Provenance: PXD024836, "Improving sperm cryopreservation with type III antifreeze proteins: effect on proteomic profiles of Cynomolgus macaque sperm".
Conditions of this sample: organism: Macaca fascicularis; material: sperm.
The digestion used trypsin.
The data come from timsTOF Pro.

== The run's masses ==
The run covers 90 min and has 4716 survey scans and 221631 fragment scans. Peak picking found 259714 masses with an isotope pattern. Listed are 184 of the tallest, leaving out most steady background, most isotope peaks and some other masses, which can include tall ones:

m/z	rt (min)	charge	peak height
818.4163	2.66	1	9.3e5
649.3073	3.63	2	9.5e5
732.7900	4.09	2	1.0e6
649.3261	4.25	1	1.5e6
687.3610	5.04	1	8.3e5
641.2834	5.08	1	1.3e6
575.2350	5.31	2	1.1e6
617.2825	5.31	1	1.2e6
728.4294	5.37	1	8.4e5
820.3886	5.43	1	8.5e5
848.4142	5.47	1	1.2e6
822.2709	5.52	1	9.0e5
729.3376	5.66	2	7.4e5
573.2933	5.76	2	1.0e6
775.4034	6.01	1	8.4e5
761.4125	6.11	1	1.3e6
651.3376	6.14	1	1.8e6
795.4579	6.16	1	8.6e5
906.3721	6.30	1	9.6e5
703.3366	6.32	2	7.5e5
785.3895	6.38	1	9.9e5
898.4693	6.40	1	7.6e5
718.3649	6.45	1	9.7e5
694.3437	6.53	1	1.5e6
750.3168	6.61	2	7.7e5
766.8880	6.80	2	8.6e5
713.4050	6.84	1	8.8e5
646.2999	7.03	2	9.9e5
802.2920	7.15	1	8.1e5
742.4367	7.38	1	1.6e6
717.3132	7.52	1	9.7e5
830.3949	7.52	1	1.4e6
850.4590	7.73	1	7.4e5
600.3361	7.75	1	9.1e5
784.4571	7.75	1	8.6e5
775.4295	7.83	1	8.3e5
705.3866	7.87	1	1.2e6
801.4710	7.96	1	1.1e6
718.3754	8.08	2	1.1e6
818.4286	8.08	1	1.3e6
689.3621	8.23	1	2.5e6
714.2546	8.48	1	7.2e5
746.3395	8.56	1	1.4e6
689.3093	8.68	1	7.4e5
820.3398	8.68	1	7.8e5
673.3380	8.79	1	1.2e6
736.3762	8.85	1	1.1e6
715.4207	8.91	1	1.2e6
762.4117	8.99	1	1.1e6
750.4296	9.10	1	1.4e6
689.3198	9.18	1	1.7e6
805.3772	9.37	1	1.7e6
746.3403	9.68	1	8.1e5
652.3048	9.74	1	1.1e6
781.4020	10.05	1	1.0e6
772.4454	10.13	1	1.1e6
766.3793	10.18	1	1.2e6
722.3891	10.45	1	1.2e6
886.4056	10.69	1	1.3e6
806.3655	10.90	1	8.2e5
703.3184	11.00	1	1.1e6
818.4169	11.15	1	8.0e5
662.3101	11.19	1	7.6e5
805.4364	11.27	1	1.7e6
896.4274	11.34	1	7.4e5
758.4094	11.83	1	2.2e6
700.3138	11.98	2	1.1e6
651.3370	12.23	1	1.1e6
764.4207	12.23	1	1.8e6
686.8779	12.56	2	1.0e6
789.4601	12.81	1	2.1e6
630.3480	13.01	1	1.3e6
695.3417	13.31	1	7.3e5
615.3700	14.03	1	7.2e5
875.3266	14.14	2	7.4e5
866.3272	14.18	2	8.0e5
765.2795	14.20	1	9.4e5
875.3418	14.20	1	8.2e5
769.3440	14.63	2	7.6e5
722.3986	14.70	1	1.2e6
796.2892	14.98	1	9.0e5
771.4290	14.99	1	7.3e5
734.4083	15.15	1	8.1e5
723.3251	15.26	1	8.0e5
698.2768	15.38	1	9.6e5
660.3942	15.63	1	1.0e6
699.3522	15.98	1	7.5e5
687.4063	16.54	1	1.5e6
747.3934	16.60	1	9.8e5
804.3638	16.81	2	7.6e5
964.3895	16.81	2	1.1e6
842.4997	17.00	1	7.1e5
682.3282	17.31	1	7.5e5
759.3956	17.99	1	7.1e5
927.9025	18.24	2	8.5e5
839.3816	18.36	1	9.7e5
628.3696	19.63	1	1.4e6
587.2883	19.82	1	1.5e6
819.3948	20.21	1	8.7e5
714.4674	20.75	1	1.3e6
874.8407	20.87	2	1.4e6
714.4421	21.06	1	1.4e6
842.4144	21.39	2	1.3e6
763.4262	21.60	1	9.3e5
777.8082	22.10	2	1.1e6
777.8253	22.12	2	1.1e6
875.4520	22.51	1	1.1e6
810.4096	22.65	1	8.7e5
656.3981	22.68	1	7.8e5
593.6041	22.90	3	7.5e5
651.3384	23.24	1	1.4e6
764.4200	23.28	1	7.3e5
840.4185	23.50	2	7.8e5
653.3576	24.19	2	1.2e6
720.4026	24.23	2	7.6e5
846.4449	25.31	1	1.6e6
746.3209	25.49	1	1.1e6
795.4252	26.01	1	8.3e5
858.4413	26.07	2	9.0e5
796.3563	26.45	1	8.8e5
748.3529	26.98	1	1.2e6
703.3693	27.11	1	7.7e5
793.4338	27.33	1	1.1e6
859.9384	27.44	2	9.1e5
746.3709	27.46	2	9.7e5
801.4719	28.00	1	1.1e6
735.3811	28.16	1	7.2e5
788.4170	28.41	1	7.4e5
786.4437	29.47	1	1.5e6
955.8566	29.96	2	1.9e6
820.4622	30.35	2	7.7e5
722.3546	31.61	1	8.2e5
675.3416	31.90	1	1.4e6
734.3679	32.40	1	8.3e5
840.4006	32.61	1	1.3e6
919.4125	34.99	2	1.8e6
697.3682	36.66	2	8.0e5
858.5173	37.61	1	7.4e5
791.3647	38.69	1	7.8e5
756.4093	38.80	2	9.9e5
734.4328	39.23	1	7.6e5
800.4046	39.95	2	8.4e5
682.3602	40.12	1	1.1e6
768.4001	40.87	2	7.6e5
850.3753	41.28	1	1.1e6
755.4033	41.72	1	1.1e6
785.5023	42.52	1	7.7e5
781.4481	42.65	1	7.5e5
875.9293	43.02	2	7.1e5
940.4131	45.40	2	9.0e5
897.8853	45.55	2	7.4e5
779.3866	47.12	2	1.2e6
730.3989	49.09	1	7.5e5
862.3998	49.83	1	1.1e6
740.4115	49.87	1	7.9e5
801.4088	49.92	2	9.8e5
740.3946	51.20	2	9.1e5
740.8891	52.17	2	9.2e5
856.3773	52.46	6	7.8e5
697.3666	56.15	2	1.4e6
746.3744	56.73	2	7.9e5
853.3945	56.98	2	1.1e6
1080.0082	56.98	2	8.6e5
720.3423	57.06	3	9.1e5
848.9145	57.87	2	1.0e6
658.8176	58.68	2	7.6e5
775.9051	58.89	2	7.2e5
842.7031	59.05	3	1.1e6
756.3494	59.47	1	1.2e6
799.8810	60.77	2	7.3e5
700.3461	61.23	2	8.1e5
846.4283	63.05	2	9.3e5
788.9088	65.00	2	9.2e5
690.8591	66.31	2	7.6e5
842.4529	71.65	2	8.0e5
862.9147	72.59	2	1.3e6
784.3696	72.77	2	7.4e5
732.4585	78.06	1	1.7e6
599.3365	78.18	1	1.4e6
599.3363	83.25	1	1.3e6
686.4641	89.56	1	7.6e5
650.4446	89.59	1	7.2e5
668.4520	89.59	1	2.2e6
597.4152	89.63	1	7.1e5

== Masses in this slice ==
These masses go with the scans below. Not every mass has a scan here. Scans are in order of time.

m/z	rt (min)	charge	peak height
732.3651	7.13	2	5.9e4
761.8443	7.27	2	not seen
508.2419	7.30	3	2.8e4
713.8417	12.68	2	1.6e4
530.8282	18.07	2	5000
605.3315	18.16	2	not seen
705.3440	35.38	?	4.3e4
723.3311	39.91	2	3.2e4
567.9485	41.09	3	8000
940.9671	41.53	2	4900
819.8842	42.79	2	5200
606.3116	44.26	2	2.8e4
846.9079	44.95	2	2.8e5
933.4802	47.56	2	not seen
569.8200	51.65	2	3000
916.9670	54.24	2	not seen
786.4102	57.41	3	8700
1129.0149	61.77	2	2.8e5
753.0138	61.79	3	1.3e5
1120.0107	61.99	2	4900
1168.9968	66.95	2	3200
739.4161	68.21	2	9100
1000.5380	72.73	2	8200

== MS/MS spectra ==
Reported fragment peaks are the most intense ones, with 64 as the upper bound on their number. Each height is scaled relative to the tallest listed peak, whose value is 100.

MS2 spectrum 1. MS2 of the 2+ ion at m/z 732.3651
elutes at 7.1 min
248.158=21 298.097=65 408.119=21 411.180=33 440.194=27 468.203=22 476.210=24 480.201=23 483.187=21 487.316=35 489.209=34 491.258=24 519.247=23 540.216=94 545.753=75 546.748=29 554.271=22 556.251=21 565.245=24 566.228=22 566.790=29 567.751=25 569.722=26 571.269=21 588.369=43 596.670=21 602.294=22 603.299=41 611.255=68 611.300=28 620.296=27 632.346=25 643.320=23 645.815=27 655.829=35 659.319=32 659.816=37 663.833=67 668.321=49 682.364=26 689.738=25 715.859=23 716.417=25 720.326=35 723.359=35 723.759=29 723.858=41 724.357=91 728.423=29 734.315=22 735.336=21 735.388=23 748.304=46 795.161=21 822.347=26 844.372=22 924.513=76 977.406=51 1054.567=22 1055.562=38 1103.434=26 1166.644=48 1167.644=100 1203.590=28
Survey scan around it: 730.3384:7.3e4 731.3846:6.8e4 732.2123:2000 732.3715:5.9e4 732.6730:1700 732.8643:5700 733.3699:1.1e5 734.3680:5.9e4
Possible sequences: {"HC(cam)LEAHQTLLNK": 0.99}
Assigned peaks: 298.097 is b2, 411.180 is b3, 480.201 is b8-H2O 2+, 487.316 is y4, 489.209 is b8 2+, 540.216 is b4, 545.753 is b9 2+, 588.369 is y5, 602.294 is b10 2+, 611.255 is b5, 659.319 is b11 2+, 659.816 is b11 2+ M+1, 663.833 is y11 2+, 716.417 is y6, 723.359 is p-H2O 2+, 723.858 is p-NH3 2+, 748.304 is b6, 924.513 is y8, 977.406 is b8, 1166.644 is y10, 1203.590 is b10

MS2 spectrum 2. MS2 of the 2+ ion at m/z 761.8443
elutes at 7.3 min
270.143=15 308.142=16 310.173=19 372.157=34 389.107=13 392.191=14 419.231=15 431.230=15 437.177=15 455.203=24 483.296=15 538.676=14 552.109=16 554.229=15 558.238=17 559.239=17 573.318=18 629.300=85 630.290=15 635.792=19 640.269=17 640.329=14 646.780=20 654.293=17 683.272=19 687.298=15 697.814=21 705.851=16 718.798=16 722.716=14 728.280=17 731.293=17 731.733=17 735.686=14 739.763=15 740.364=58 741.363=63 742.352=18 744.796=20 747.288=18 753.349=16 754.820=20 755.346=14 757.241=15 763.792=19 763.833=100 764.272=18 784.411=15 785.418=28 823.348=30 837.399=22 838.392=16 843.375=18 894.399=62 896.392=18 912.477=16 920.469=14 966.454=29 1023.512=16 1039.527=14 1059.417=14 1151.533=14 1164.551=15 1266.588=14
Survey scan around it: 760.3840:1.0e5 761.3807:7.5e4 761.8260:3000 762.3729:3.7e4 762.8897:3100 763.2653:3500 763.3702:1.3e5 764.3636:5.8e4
Possible sequences: {"SFHWQHAPPQC(cam)K": 0.90}
Assigned peaks: 372.157 is b3, 558.238 is b4, 629.300 is y5, 753.349 is p-NH3 2+, 823.348 is b6, 837.399 is y7, 894.399 is b7, 1151.533 is y9

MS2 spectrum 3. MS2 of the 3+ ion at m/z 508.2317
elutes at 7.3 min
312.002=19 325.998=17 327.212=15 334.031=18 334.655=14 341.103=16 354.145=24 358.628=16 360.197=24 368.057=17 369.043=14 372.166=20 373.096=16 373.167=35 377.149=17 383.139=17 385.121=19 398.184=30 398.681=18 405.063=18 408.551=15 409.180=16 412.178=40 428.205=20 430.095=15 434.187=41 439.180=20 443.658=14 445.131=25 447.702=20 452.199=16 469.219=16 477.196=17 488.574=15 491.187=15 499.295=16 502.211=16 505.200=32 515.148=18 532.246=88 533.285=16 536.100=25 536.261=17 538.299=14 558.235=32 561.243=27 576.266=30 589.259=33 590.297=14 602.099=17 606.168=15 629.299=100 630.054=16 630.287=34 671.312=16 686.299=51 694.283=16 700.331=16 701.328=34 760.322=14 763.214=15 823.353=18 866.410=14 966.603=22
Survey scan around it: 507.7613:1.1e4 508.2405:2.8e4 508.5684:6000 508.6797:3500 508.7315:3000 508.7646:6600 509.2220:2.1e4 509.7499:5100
Same neutral mass as scan 2, at another charge and at about the same time. Shared peaks include that scan's b3, b4, b6 and y5.
Possible sequences: {"SFHWQHAPPQC(cam)K": 0.90}
Assigned peaks: 354.145 is b3-H2O, 372.166 is b3, 412.178 is b6 2+, 439.180 is b7-NH3 2+, 447.702 is b7 2+, 452.199 is int. HWQ, 532.246 is y4, 558.235 is b4, 576.266 is y9 2+, 629.299 is y5, 686.299 is b5, 700.331 is y6, 823.353 is b6

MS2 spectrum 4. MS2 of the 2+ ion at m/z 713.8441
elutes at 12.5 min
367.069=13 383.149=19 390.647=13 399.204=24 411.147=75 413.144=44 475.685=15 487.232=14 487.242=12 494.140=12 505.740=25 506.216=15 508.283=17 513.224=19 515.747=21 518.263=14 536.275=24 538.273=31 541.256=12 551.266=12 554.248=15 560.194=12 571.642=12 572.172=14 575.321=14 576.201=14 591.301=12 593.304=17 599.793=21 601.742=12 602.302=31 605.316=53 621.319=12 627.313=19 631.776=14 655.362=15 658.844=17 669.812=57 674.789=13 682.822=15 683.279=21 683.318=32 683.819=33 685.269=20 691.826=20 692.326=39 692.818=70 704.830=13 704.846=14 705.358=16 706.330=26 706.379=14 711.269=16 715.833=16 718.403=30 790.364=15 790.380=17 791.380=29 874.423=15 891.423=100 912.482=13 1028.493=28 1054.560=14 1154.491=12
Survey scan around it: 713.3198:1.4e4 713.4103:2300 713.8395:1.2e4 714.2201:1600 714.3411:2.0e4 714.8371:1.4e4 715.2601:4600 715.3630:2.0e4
Possible sequences: {"EVVAHTYLDSHR": 0.45}
Assigned peaks: 399.204 is y3, 505.740 is y8-H2O 2+, 508.283 is a5, 518.263 is b5-H2O, 536.275 is b5, 541.256 is y9-H2O 2+, 599.793 is y10 2+, 627.313 is y5, 704.846 is p-H2O 2+, 790.380 is y6, 891.423 is y7, 1028.493 is b9

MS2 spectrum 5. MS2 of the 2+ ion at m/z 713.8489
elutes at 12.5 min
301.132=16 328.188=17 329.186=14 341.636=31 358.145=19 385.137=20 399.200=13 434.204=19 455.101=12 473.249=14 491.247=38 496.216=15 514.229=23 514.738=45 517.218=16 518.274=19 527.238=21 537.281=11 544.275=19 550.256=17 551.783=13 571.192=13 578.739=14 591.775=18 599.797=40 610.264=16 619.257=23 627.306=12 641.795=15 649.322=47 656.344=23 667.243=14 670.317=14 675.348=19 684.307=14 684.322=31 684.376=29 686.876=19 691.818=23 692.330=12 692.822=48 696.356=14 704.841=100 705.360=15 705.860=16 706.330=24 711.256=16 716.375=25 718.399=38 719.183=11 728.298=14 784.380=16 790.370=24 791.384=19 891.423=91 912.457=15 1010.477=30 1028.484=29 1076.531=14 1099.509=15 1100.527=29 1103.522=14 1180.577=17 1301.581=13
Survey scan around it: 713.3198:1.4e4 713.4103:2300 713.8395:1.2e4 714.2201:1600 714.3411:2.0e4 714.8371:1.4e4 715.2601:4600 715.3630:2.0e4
Possible sequences: {"EVVAHTYLDSHR": 0.99}
Assigned peaks: 328.188 is b3, 399.200 is y3, 496.216 is y4-H2O, 514.229 is y4, 514.738 is y8 2+, 518.274 is b5-H2O, 550.256 is y9 2+, 599.797 is y10 2+, 627.306 is y5, 649.322 is y11 2+, 704.841 is p-H2O 2+, 790.370 is y6, 891.423 is y7, 1010.477 is b9-H2O, 1028.484 is y8, 1099.509 is y9, 1180.577 is y10-H2O

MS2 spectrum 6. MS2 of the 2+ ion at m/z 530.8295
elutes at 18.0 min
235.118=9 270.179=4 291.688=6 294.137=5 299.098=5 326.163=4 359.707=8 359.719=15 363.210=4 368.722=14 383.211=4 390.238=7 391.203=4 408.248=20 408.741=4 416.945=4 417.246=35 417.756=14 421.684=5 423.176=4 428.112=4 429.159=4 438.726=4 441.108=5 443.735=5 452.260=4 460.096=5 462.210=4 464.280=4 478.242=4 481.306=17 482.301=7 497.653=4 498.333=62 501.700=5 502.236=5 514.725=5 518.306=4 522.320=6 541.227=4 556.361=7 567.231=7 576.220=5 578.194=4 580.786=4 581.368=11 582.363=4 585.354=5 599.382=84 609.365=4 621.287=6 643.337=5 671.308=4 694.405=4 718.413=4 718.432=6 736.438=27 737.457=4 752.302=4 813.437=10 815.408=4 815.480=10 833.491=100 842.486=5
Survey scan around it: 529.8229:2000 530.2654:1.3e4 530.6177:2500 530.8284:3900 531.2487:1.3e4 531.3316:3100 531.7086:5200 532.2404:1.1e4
Possible sequences: {"VKPHTPLIR": 0.99}
Assigned peaks: 235.118 is int. PH, 359.719 is y6-H2O 2+, 363.210 is int. KPH, 368.722 is y6 2+, 408.248 is y7-H2O 2+, 417.246 is y7 2+, 481.306 is y4-NH3, 498.333 is y4, 522.320 is p-NH3 2+, 581.368 is y5-H2O, 599.382 is y5, 718.432 is y6-H2O, 736.438 is y6, 815.480 is y7-H2O, 833.491 is y7

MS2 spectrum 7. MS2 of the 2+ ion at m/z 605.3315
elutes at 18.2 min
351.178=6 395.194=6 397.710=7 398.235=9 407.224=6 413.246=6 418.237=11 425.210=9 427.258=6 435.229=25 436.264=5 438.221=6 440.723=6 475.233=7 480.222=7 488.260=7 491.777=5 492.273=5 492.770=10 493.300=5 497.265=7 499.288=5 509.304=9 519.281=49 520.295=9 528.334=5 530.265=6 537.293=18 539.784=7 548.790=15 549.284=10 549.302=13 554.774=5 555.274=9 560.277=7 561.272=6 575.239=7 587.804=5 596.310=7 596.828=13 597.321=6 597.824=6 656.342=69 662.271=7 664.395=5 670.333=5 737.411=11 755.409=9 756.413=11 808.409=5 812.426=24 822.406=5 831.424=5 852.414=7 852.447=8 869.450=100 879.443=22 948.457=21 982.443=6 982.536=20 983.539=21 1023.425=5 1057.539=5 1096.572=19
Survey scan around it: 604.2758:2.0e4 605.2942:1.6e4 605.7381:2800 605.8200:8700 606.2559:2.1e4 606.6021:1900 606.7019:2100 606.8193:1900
Possible sequences: {"LNLGGVHTTAAR": 0.99}
Assigned peaks: 397.710 is y8-H2O 2+, 398.235 is b4, 418.237 is y4, 435.229 is y9 2+, 519.281 is y5, 537.293 is b6-NH3, 539.784 is y11-H2O 2+, 548.790 is y11 2+, 656.342 is y6, 755.409 is y7, 812.426 is y8, 852.414 is y9-NH3, 869.450 is y9, 982.536 is y10, 983.539 is y10 M+1, 1096.572 is y11

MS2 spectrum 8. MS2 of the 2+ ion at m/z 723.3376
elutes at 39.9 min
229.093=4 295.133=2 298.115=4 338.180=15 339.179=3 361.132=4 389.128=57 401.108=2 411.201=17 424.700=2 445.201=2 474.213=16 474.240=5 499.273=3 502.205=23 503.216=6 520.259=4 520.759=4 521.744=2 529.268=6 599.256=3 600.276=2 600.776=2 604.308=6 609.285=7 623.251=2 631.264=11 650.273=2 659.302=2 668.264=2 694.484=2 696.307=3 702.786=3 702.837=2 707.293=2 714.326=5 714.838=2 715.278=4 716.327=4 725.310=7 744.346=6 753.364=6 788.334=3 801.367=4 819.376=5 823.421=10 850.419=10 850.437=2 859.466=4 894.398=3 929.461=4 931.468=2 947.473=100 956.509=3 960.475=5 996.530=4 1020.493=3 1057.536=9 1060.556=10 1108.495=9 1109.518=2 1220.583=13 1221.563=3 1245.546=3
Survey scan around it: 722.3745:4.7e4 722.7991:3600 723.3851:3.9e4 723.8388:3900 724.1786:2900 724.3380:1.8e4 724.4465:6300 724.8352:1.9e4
Possible sequences: {"IDC(cam)PHTGIVDYR": 0.99}
Assigned peaks: 338.180 is y2, 520.259 is y9-H2O 2+, 520.759 is y9-NH3 2+, 529.268 is y9 2+, 600.276 is y10-H2O 2+, 600.776 is y10-NH3 2+, 609.285 is y10 2+, 623.251 is b5, 714.326 is p-H2O 2+, 823.421 is y7, 894.398 is b8, 960.475 is y8, 1057.536 is y9, 1108.495 is b10

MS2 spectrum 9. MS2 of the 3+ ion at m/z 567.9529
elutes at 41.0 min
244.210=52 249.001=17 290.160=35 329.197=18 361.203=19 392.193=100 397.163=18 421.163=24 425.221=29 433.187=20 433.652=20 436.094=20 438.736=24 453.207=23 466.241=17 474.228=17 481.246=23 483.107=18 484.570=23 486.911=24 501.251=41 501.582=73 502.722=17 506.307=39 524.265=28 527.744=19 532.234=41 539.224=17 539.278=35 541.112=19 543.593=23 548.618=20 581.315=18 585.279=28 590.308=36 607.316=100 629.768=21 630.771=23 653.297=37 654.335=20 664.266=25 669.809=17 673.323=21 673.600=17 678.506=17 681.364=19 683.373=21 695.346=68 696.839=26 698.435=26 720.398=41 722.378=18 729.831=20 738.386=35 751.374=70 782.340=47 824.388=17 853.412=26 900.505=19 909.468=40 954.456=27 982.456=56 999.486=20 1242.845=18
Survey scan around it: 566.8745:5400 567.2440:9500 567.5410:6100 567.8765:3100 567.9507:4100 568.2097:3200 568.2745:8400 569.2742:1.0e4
Possible sequences: {"GSHIQSDKEIDAFVR": 0.40}
Assigned peaks: 425.221 is y7 2+, 539.278 is b10-H2O 2+, 590.308 is y10 2+, 607.316 is y5, 654.335 is y11 2+, 720.398 is y6, 853.412 is b8, 954.456 is a9, 982.456 is b9

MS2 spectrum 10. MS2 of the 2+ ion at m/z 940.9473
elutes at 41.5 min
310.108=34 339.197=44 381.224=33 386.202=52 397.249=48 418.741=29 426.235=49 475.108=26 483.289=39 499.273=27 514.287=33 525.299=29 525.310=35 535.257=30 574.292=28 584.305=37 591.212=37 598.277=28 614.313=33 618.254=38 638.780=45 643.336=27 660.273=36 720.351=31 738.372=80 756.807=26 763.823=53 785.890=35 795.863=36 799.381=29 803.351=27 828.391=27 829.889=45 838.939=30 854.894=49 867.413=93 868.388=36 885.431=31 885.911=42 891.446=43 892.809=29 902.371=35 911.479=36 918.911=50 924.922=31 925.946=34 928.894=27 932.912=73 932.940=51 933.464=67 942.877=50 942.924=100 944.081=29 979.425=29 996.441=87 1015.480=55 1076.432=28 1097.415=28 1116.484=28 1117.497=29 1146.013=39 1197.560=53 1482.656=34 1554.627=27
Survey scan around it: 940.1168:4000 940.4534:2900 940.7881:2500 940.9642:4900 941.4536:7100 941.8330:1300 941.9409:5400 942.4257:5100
Possible sequences: {"PQLSVC(cam)LSEEPEDHIK": 0.85}
Assigned peaks: 339.197 is b3, 397.249 is y3, 426.235 is b4, 525.299 is b5, 720.351 is y6-H2O, 738.372 is y6, 828.391 is y14 2+, 867.413 is y7, 885.431 is b8, 979.425 is y8-NH3, 996.441 is y8

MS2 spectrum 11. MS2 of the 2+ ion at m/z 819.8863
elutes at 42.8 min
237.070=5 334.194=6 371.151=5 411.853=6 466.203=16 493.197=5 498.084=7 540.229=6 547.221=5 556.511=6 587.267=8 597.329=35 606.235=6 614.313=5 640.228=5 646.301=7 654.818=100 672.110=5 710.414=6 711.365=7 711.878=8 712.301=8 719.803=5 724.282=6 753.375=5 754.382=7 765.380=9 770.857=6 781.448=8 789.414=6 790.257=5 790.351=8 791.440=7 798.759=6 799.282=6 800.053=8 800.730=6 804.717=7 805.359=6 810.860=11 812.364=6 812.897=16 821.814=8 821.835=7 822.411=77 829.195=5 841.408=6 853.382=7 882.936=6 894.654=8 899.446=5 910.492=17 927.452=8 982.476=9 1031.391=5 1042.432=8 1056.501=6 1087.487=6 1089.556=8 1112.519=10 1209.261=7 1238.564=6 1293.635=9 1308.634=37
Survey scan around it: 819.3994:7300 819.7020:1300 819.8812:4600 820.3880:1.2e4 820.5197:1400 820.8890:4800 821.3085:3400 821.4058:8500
Possible sequences: {"GC(cam)IPDGEEAITIVQH": 0.90}
Assigned peaks: 597.329 is y5, 646.301 is y12-NH3 2+, 654.818 is y12 2+, 710.414 is y6, 711.365 is y13 2+, 781.448 is y7, 910.492 is y8, 1042.432 is b10, 1238.564 is b12-H2O, 1308.634 is y12

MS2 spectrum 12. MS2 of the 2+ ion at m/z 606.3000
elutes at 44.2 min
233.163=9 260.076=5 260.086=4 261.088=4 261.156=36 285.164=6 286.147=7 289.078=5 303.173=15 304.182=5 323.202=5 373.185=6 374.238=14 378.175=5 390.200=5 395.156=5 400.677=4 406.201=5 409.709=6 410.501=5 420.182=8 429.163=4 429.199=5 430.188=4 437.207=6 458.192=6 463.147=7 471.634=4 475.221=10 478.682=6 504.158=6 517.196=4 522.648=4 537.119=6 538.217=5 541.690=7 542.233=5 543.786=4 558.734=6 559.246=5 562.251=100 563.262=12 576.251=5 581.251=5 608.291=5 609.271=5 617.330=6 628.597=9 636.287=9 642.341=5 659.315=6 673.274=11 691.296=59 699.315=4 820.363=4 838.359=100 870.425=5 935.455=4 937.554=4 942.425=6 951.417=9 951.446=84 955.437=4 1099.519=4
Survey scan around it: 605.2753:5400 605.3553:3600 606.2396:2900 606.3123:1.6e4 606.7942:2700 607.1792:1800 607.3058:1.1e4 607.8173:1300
Possible sequences: {"LFLFESGDQR": 0.99}
Assigned peaks: 233.163 is a2, 260.086 is int. SGD, 261.156 is b2, 285.164 is y2-H2O, 286.147 is y2-NH3, 303.173 is y2, 374.238 is b3, 390.200 is int. LFE, 458.192 is y4-NH3, 475.221 is y4, 562.251 is y5, 673.274 is y6-H2O, 691.296 is y6, 820.363 is y7-H2O, 838.359 is y7, 951.446 is y8

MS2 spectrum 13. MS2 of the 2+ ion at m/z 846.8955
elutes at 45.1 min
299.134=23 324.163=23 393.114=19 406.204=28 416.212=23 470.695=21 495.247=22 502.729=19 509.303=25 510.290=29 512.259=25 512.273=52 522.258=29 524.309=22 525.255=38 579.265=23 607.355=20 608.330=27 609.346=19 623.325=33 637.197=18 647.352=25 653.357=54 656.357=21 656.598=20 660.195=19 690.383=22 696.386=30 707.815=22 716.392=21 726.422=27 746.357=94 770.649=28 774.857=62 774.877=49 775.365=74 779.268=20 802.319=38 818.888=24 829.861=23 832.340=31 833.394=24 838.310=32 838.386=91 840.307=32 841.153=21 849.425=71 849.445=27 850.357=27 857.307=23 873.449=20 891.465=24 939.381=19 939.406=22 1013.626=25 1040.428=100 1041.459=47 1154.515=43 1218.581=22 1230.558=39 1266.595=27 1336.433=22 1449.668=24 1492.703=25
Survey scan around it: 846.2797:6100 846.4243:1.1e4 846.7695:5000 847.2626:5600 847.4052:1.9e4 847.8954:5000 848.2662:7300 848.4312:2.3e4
Possible sequences: {"GSGPQLLTHYYDDAR": 0.99}
Assigned peaks: 299.134 is b4, 522.258 is b6-H2O, 653.357 is b7, 746.357 is y12 2+, 774.877 is y13 2+, 802.319 is y6, 838.386 is p-NH3 2+, 873.449 is b9-H2O, 891.465 is b9, 939.406 is y7, 1040.428 is y8, 1266.595 is y10

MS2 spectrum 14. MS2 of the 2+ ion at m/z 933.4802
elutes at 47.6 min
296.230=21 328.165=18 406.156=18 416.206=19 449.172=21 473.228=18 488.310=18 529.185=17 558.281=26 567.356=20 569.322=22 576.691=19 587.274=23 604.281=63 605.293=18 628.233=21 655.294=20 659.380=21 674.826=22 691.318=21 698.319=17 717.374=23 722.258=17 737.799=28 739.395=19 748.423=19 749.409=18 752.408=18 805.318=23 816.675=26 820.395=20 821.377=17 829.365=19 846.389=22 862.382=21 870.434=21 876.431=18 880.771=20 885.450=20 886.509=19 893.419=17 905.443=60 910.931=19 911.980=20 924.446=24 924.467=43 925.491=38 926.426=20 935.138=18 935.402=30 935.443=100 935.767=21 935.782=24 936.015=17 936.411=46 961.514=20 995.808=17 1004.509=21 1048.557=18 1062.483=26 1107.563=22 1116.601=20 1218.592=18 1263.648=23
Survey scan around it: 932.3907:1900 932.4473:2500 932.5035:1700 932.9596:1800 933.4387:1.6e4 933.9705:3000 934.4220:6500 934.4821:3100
Possible sequences: {"KVIC(cam)FVDVSTLNVEDK": 0.90}
Assigned peaks: 473.228 is y4-NH3, 587.274 is y5-NH3, 674.826 is y12-NH3 2+, 717.374 is y6, 905.443 is y8, 924.467 is p-H2O 2+, 961.514 is b8, 1004.509 is y9, 1048.557 is b9

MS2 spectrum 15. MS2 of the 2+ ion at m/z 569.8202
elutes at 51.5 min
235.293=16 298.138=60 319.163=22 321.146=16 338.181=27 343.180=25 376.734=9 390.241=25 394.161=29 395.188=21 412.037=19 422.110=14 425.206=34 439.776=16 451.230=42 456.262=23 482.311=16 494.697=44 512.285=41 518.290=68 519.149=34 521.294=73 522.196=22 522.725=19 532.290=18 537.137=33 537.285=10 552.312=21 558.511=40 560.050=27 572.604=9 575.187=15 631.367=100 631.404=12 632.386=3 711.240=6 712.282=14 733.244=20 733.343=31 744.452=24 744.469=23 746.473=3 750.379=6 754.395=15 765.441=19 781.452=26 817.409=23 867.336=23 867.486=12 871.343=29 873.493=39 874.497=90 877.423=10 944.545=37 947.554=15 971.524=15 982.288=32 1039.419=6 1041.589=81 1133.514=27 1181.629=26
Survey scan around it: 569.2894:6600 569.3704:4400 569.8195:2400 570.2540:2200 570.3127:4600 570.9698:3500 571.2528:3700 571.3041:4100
Possible sequences: {"PPAEILELTR": 0.99}
Assigned peaks: 298.138 is int. PAE, 395.188 is b4, 512.285 is y9-H2O 2+, 518.290 is y4, 521.294 is y9 2+, 631.367 is y5, 744.469 is y6, 873.493 is y7, 944.545 is y8, 1041.589 is y9

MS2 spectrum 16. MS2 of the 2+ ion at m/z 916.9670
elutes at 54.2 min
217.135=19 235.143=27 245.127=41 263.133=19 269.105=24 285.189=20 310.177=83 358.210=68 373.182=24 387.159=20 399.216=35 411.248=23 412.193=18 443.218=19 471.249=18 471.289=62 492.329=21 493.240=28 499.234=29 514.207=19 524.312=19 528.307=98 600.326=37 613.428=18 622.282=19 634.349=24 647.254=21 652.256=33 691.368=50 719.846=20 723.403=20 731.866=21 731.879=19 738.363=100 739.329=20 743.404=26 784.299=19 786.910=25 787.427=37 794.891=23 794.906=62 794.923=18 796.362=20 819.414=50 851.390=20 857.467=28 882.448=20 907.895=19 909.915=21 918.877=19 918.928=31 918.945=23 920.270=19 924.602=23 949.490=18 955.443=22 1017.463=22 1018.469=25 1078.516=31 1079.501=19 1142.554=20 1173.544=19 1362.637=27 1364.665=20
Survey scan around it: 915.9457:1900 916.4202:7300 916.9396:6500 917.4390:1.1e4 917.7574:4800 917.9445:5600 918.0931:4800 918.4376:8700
Possible sequences: {"MILIGIDEEQGPQVYK": 0.85}
Assigned peaks: 217.135 is a2, 245.127 is b2, 310.177 is y2, 358.210 is b3, 399.216 is int. IGID, 471.289 is b4, 528.307 is b5, 634.349 is y5, 691.368 is y6, 738.363 is y13 2+, 794.906 is y14 2+, 819.414 is y7, 1142.554 is b10, 1362.637 is y12

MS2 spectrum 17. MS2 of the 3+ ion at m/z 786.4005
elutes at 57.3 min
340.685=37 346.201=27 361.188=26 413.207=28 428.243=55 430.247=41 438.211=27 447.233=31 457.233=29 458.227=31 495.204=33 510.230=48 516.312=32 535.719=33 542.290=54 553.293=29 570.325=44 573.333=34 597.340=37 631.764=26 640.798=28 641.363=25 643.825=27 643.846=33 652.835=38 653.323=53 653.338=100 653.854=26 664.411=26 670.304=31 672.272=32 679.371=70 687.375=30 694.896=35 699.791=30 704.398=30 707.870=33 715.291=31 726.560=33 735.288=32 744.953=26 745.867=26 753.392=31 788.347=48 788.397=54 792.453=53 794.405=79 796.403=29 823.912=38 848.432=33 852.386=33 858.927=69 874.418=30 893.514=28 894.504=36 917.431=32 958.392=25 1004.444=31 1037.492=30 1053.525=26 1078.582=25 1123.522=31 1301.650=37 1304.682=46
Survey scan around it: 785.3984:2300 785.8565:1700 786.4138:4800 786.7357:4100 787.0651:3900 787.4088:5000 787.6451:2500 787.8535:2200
Possible sequences: {"VSQIAAAEPWPENATLYQQLK": 0.99}
Assigned peaks: 428.243 is b4, 510.230 is int. EPWP, 516.312 is y4, 553.293 is b6-NH3, 570.325 is b6, 641.363 is b7, 643.846 is y11-H2O 2+, 652.835 is y11 2+, 679.371 is y5, 745.867 is y12 2+, 753.392 is b8-NH3, 792.453 is y6, 794.405 is y13 2+, 858.927 is y14 2+, 893.514 is y7, 1053.525 is b10, 1078.582 is y9, 1304.682 is y11

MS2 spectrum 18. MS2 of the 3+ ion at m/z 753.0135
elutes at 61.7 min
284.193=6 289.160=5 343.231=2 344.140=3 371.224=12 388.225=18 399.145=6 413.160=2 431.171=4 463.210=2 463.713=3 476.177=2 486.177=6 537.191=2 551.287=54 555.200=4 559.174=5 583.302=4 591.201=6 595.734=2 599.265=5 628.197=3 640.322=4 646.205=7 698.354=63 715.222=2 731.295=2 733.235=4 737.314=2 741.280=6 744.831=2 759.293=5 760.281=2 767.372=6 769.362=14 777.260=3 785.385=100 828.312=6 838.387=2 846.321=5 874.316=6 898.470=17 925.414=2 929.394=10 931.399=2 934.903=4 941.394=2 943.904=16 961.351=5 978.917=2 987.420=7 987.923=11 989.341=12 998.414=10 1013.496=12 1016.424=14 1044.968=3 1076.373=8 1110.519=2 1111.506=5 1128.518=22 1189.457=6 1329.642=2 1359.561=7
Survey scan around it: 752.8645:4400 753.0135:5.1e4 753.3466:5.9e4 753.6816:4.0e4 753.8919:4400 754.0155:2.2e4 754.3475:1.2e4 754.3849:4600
Possible sequences: {"AVISPDGEC(cam)SIDDLSFYVNR": 0.99}
Assigned peaks: 284.193 is b3, 289.160 is y2, 343.231 is a4, 344.140 is int. IDD, 371.224 is b4, 388.225 is y3, 399.145 is int. PDGE, 431.171 is int. SIDD, 463.210 is int. DLSF, 476.177 is int. C(cam)SID, 551.287 is y4, 559.174 is int. PDGEC(cam), 583.302 is b6, 640.322 is b7, 646.205 is int. PDGEC(cam)S, 698.354 is y5, 744.831 is y12 2+, 767.372 is y6-H2O, 769.362 is b8, 785.385 is y6, 898.470 is y7, 929.394 is b9, 934.903 is y16-H2O 2+, 943.904 is y16 2+, 987.420 is y17 2+, 987.923 is y17 2+ M+1, 998.414 is b10-H2O, 1013.496 is y8, 1016.424 is b10, 1111.506 is b11-H2O, 1128.518 is y9, 1359.561 is b13

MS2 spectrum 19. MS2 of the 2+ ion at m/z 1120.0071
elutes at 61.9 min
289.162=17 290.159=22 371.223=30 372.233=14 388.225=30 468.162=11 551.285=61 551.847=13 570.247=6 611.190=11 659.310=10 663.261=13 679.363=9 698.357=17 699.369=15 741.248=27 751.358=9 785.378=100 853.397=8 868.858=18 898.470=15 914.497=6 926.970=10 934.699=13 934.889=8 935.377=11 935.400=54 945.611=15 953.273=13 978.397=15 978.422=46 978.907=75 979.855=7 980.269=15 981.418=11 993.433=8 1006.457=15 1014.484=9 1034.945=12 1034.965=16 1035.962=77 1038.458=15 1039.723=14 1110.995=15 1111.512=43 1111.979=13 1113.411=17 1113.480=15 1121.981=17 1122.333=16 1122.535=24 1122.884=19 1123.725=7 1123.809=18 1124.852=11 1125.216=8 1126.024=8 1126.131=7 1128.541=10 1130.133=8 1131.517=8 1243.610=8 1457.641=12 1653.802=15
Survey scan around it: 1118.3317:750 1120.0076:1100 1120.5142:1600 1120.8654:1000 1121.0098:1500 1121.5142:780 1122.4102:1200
Possible sequences: {"AVISPD(-h2o)GEC(cam)SIDDLSFYVNR": 0.35, "AVISPDGE(-h2o)C(cam)SIDDLSFYVNR": 0.25, "AVISPDGEC(cam)S(-h2o)IDDLSFYVNR": 0.20}
The doubt is over which residue is modified.
Assigned peaks (best match): 289.162 is y2, 371.223 is b4, 388.225 is y3, 551.285 is y4, 698.357 is y5, 751.358 is b8, 785.378 is y6, 898.470 is y7, 934.889 is y16 2+, 978.422 is y17 2+, 1034.965 is y18 2+, 1110.995 is p-H2O 2+, 1111.512 is b11, 1128.541 is y9

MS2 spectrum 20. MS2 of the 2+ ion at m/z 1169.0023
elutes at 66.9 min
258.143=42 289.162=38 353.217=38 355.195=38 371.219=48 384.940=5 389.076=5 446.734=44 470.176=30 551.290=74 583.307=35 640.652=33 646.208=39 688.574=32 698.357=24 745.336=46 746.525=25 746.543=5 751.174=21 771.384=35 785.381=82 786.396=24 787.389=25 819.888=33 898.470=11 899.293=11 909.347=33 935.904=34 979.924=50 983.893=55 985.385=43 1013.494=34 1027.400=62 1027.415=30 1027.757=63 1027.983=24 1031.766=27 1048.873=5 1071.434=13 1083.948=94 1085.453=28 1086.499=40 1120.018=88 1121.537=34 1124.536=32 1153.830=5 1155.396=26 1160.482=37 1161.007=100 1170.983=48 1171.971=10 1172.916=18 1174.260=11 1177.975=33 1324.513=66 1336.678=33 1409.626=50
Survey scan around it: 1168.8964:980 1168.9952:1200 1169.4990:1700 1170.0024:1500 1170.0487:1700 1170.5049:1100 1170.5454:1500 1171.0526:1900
Relative to scan 18, this peptide measures about 79.97 Da heavier. Recurring here: that scan's b6, y2, y4, y5, y6, y7 and y8. Shifted by that mass, divided by the ion's charge: scan 18's y16 2+ to 983.893, y17 2+ to 1027.415.
Possible sequences: {"AVISPDGEC(cam)S(ph)IDDLSFYVNR": 0.90}
Assigned peaks: 289.162 is y2, 353.217 is b4-H2O, 551.290 is y4, 583.307 is b6, 698.357 is y5, 785.381 is y6, 898.470 is y7, 983.893 is y16 2+, 1013.494 is y8, 1027.415 is y17 2+, 1083.948 is y18 2+, 1120.018 is p-H3PO4 2+, 1160.482 is p-NH3 2+, 1324.513 is b12

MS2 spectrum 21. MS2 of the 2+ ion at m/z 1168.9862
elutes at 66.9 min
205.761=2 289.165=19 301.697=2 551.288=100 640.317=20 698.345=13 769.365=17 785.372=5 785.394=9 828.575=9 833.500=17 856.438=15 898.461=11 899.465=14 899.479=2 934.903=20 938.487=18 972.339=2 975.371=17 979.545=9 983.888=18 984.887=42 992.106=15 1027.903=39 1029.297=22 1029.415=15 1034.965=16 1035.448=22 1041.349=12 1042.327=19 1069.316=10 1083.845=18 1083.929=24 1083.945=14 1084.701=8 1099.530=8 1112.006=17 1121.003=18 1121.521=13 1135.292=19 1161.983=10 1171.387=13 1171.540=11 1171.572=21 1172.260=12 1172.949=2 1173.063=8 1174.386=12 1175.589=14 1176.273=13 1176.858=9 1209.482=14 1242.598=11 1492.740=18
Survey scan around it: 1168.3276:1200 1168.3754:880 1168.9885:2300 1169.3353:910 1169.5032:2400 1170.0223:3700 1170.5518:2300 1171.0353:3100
The same precursor as scan 20 and at about the same time. The peaks in common include that scan's y2, y4, y5, y6, y7, y16 2+ and y18 2+.
Possible sequences: {"AVISPDGEC(cam)S(ph)IDDLSFYVNR": 0.60}
Assigned peaks: 289.165 is y2, 551.288 is y4, 640.317 is b7, 698.345 is y5, 769.365 is b8, 785.394 is y6, 898.461 is y7, 934.903 is y16-H3PO4 2+, 975.371 is y16-NH3 2+, 983.888 is y16 2+, 1034.965 is y18-H3PO4 2+, 1083.945 is y18 2+, 1209.482 is b11

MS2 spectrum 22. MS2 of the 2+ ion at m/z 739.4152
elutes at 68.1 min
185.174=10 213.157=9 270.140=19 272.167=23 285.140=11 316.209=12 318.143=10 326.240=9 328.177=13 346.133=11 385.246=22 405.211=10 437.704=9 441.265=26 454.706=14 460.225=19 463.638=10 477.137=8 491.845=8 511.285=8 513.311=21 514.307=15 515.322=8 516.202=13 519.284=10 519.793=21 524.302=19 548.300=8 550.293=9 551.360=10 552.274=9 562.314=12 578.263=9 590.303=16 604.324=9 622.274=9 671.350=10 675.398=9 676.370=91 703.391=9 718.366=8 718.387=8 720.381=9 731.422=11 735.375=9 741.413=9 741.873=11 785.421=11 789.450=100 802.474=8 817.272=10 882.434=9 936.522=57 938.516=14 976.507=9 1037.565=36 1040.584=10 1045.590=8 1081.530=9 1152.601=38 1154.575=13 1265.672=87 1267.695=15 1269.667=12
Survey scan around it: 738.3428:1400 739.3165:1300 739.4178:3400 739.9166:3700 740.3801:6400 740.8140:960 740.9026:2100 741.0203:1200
Possible sequences: {"IVLDTFIYQIPR": 0.99}
Assigned peaks: 213.157 is b2, 272.167 is y2, 326.240 is b3, 385.246 is y3, 405.211 is int. IYQ, 441.265 is b4, 513.311 is y4, 519.284 is y8 2+, 524.302 is b5-H2O, 552.274 is int. FIYQ, 676.370 is y5, 789.450 is y6, 802.474 is b7, 936.522 is y7, 1037.565 is y8, 1152.601 is y9, 1265.672 is y10

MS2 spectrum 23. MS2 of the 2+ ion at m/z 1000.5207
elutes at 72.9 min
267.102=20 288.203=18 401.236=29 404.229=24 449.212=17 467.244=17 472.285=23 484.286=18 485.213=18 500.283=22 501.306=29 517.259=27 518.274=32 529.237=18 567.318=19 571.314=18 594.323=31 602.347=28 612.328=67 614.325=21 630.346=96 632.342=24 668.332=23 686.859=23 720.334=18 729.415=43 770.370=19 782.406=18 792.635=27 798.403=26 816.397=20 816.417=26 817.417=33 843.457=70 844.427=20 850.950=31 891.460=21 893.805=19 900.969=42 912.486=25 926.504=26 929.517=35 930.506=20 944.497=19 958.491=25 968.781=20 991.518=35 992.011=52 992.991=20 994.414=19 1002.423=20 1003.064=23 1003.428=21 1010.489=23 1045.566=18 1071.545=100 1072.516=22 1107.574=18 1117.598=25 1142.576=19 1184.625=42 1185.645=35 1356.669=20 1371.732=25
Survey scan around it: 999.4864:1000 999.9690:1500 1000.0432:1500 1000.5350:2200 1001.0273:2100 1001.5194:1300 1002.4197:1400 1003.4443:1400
Possible sequences: {"SLTQSLWLNNNVLNDLR": 0.90}
Assigned peaks: 288.203 is y2, 500.283 is int. SLWL, 517.259 is b5, 602.347 is a6, 612.328 is b6-H2O, 630.346 is b6, 729.415 is y6, 798.403 is b7-H2O, 816.417 is b7, 843.457 is y7, 891.460 is y15-H2O 2+, 912.486 is b8-NH3, 929.517 is b8, 991.518 is p-H2O 2+, 992.011 is p-NH3 2+, 1071.545 is y9, 1184.625 is y10

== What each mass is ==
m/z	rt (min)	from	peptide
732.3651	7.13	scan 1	HC(cam)LEAHQTLLNK
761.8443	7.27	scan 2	SFHWQHAPPQC(cam)K
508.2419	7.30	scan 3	SFHWQHAPPQC(cam)K
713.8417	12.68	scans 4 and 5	EVVAHTYLDSHR
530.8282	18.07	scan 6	VKPHTPLIR
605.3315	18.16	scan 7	LNLGGVHTTAAR
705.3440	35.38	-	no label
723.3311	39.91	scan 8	IDC(cam)PHTGIVDYR
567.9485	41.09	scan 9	GSHIQSDKEIDAFVR (only a guess)
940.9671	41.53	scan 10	PQLSVC(cam)LSEEPEDHIK
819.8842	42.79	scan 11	GC(cam)IPDGEEAITIVQH
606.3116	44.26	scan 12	LFLFESGDQR
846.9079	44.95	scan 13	GSGPQLLTHYYDDAR
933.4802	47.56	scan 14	KVIC(cam)FVDVSTLNVEDK
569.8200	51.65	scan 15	PPAEILELTR
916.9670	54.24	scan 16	MILIGIDEEQGPQVYK
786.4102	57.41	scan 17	VSQIAAAEPWPENATLYQQLK
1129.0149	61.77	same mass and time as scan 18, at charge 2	AVISPDGEC(cam)SIDDLSFYVNR
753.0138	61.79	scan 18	AVISPDGEC(cam)SIDDLSFYVNR
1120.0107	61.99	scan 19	AVISPD(-h2o)GEC(cam)SIDDLSFYVNR (only a guess)
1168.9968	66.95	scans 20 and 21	AVISPDGEC(cam)S(ph)IDDLSFYVNR
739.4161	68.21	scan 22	IVLDTFIYQIPR
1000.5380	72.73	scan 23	SLTQSLWLNNNVLNDLR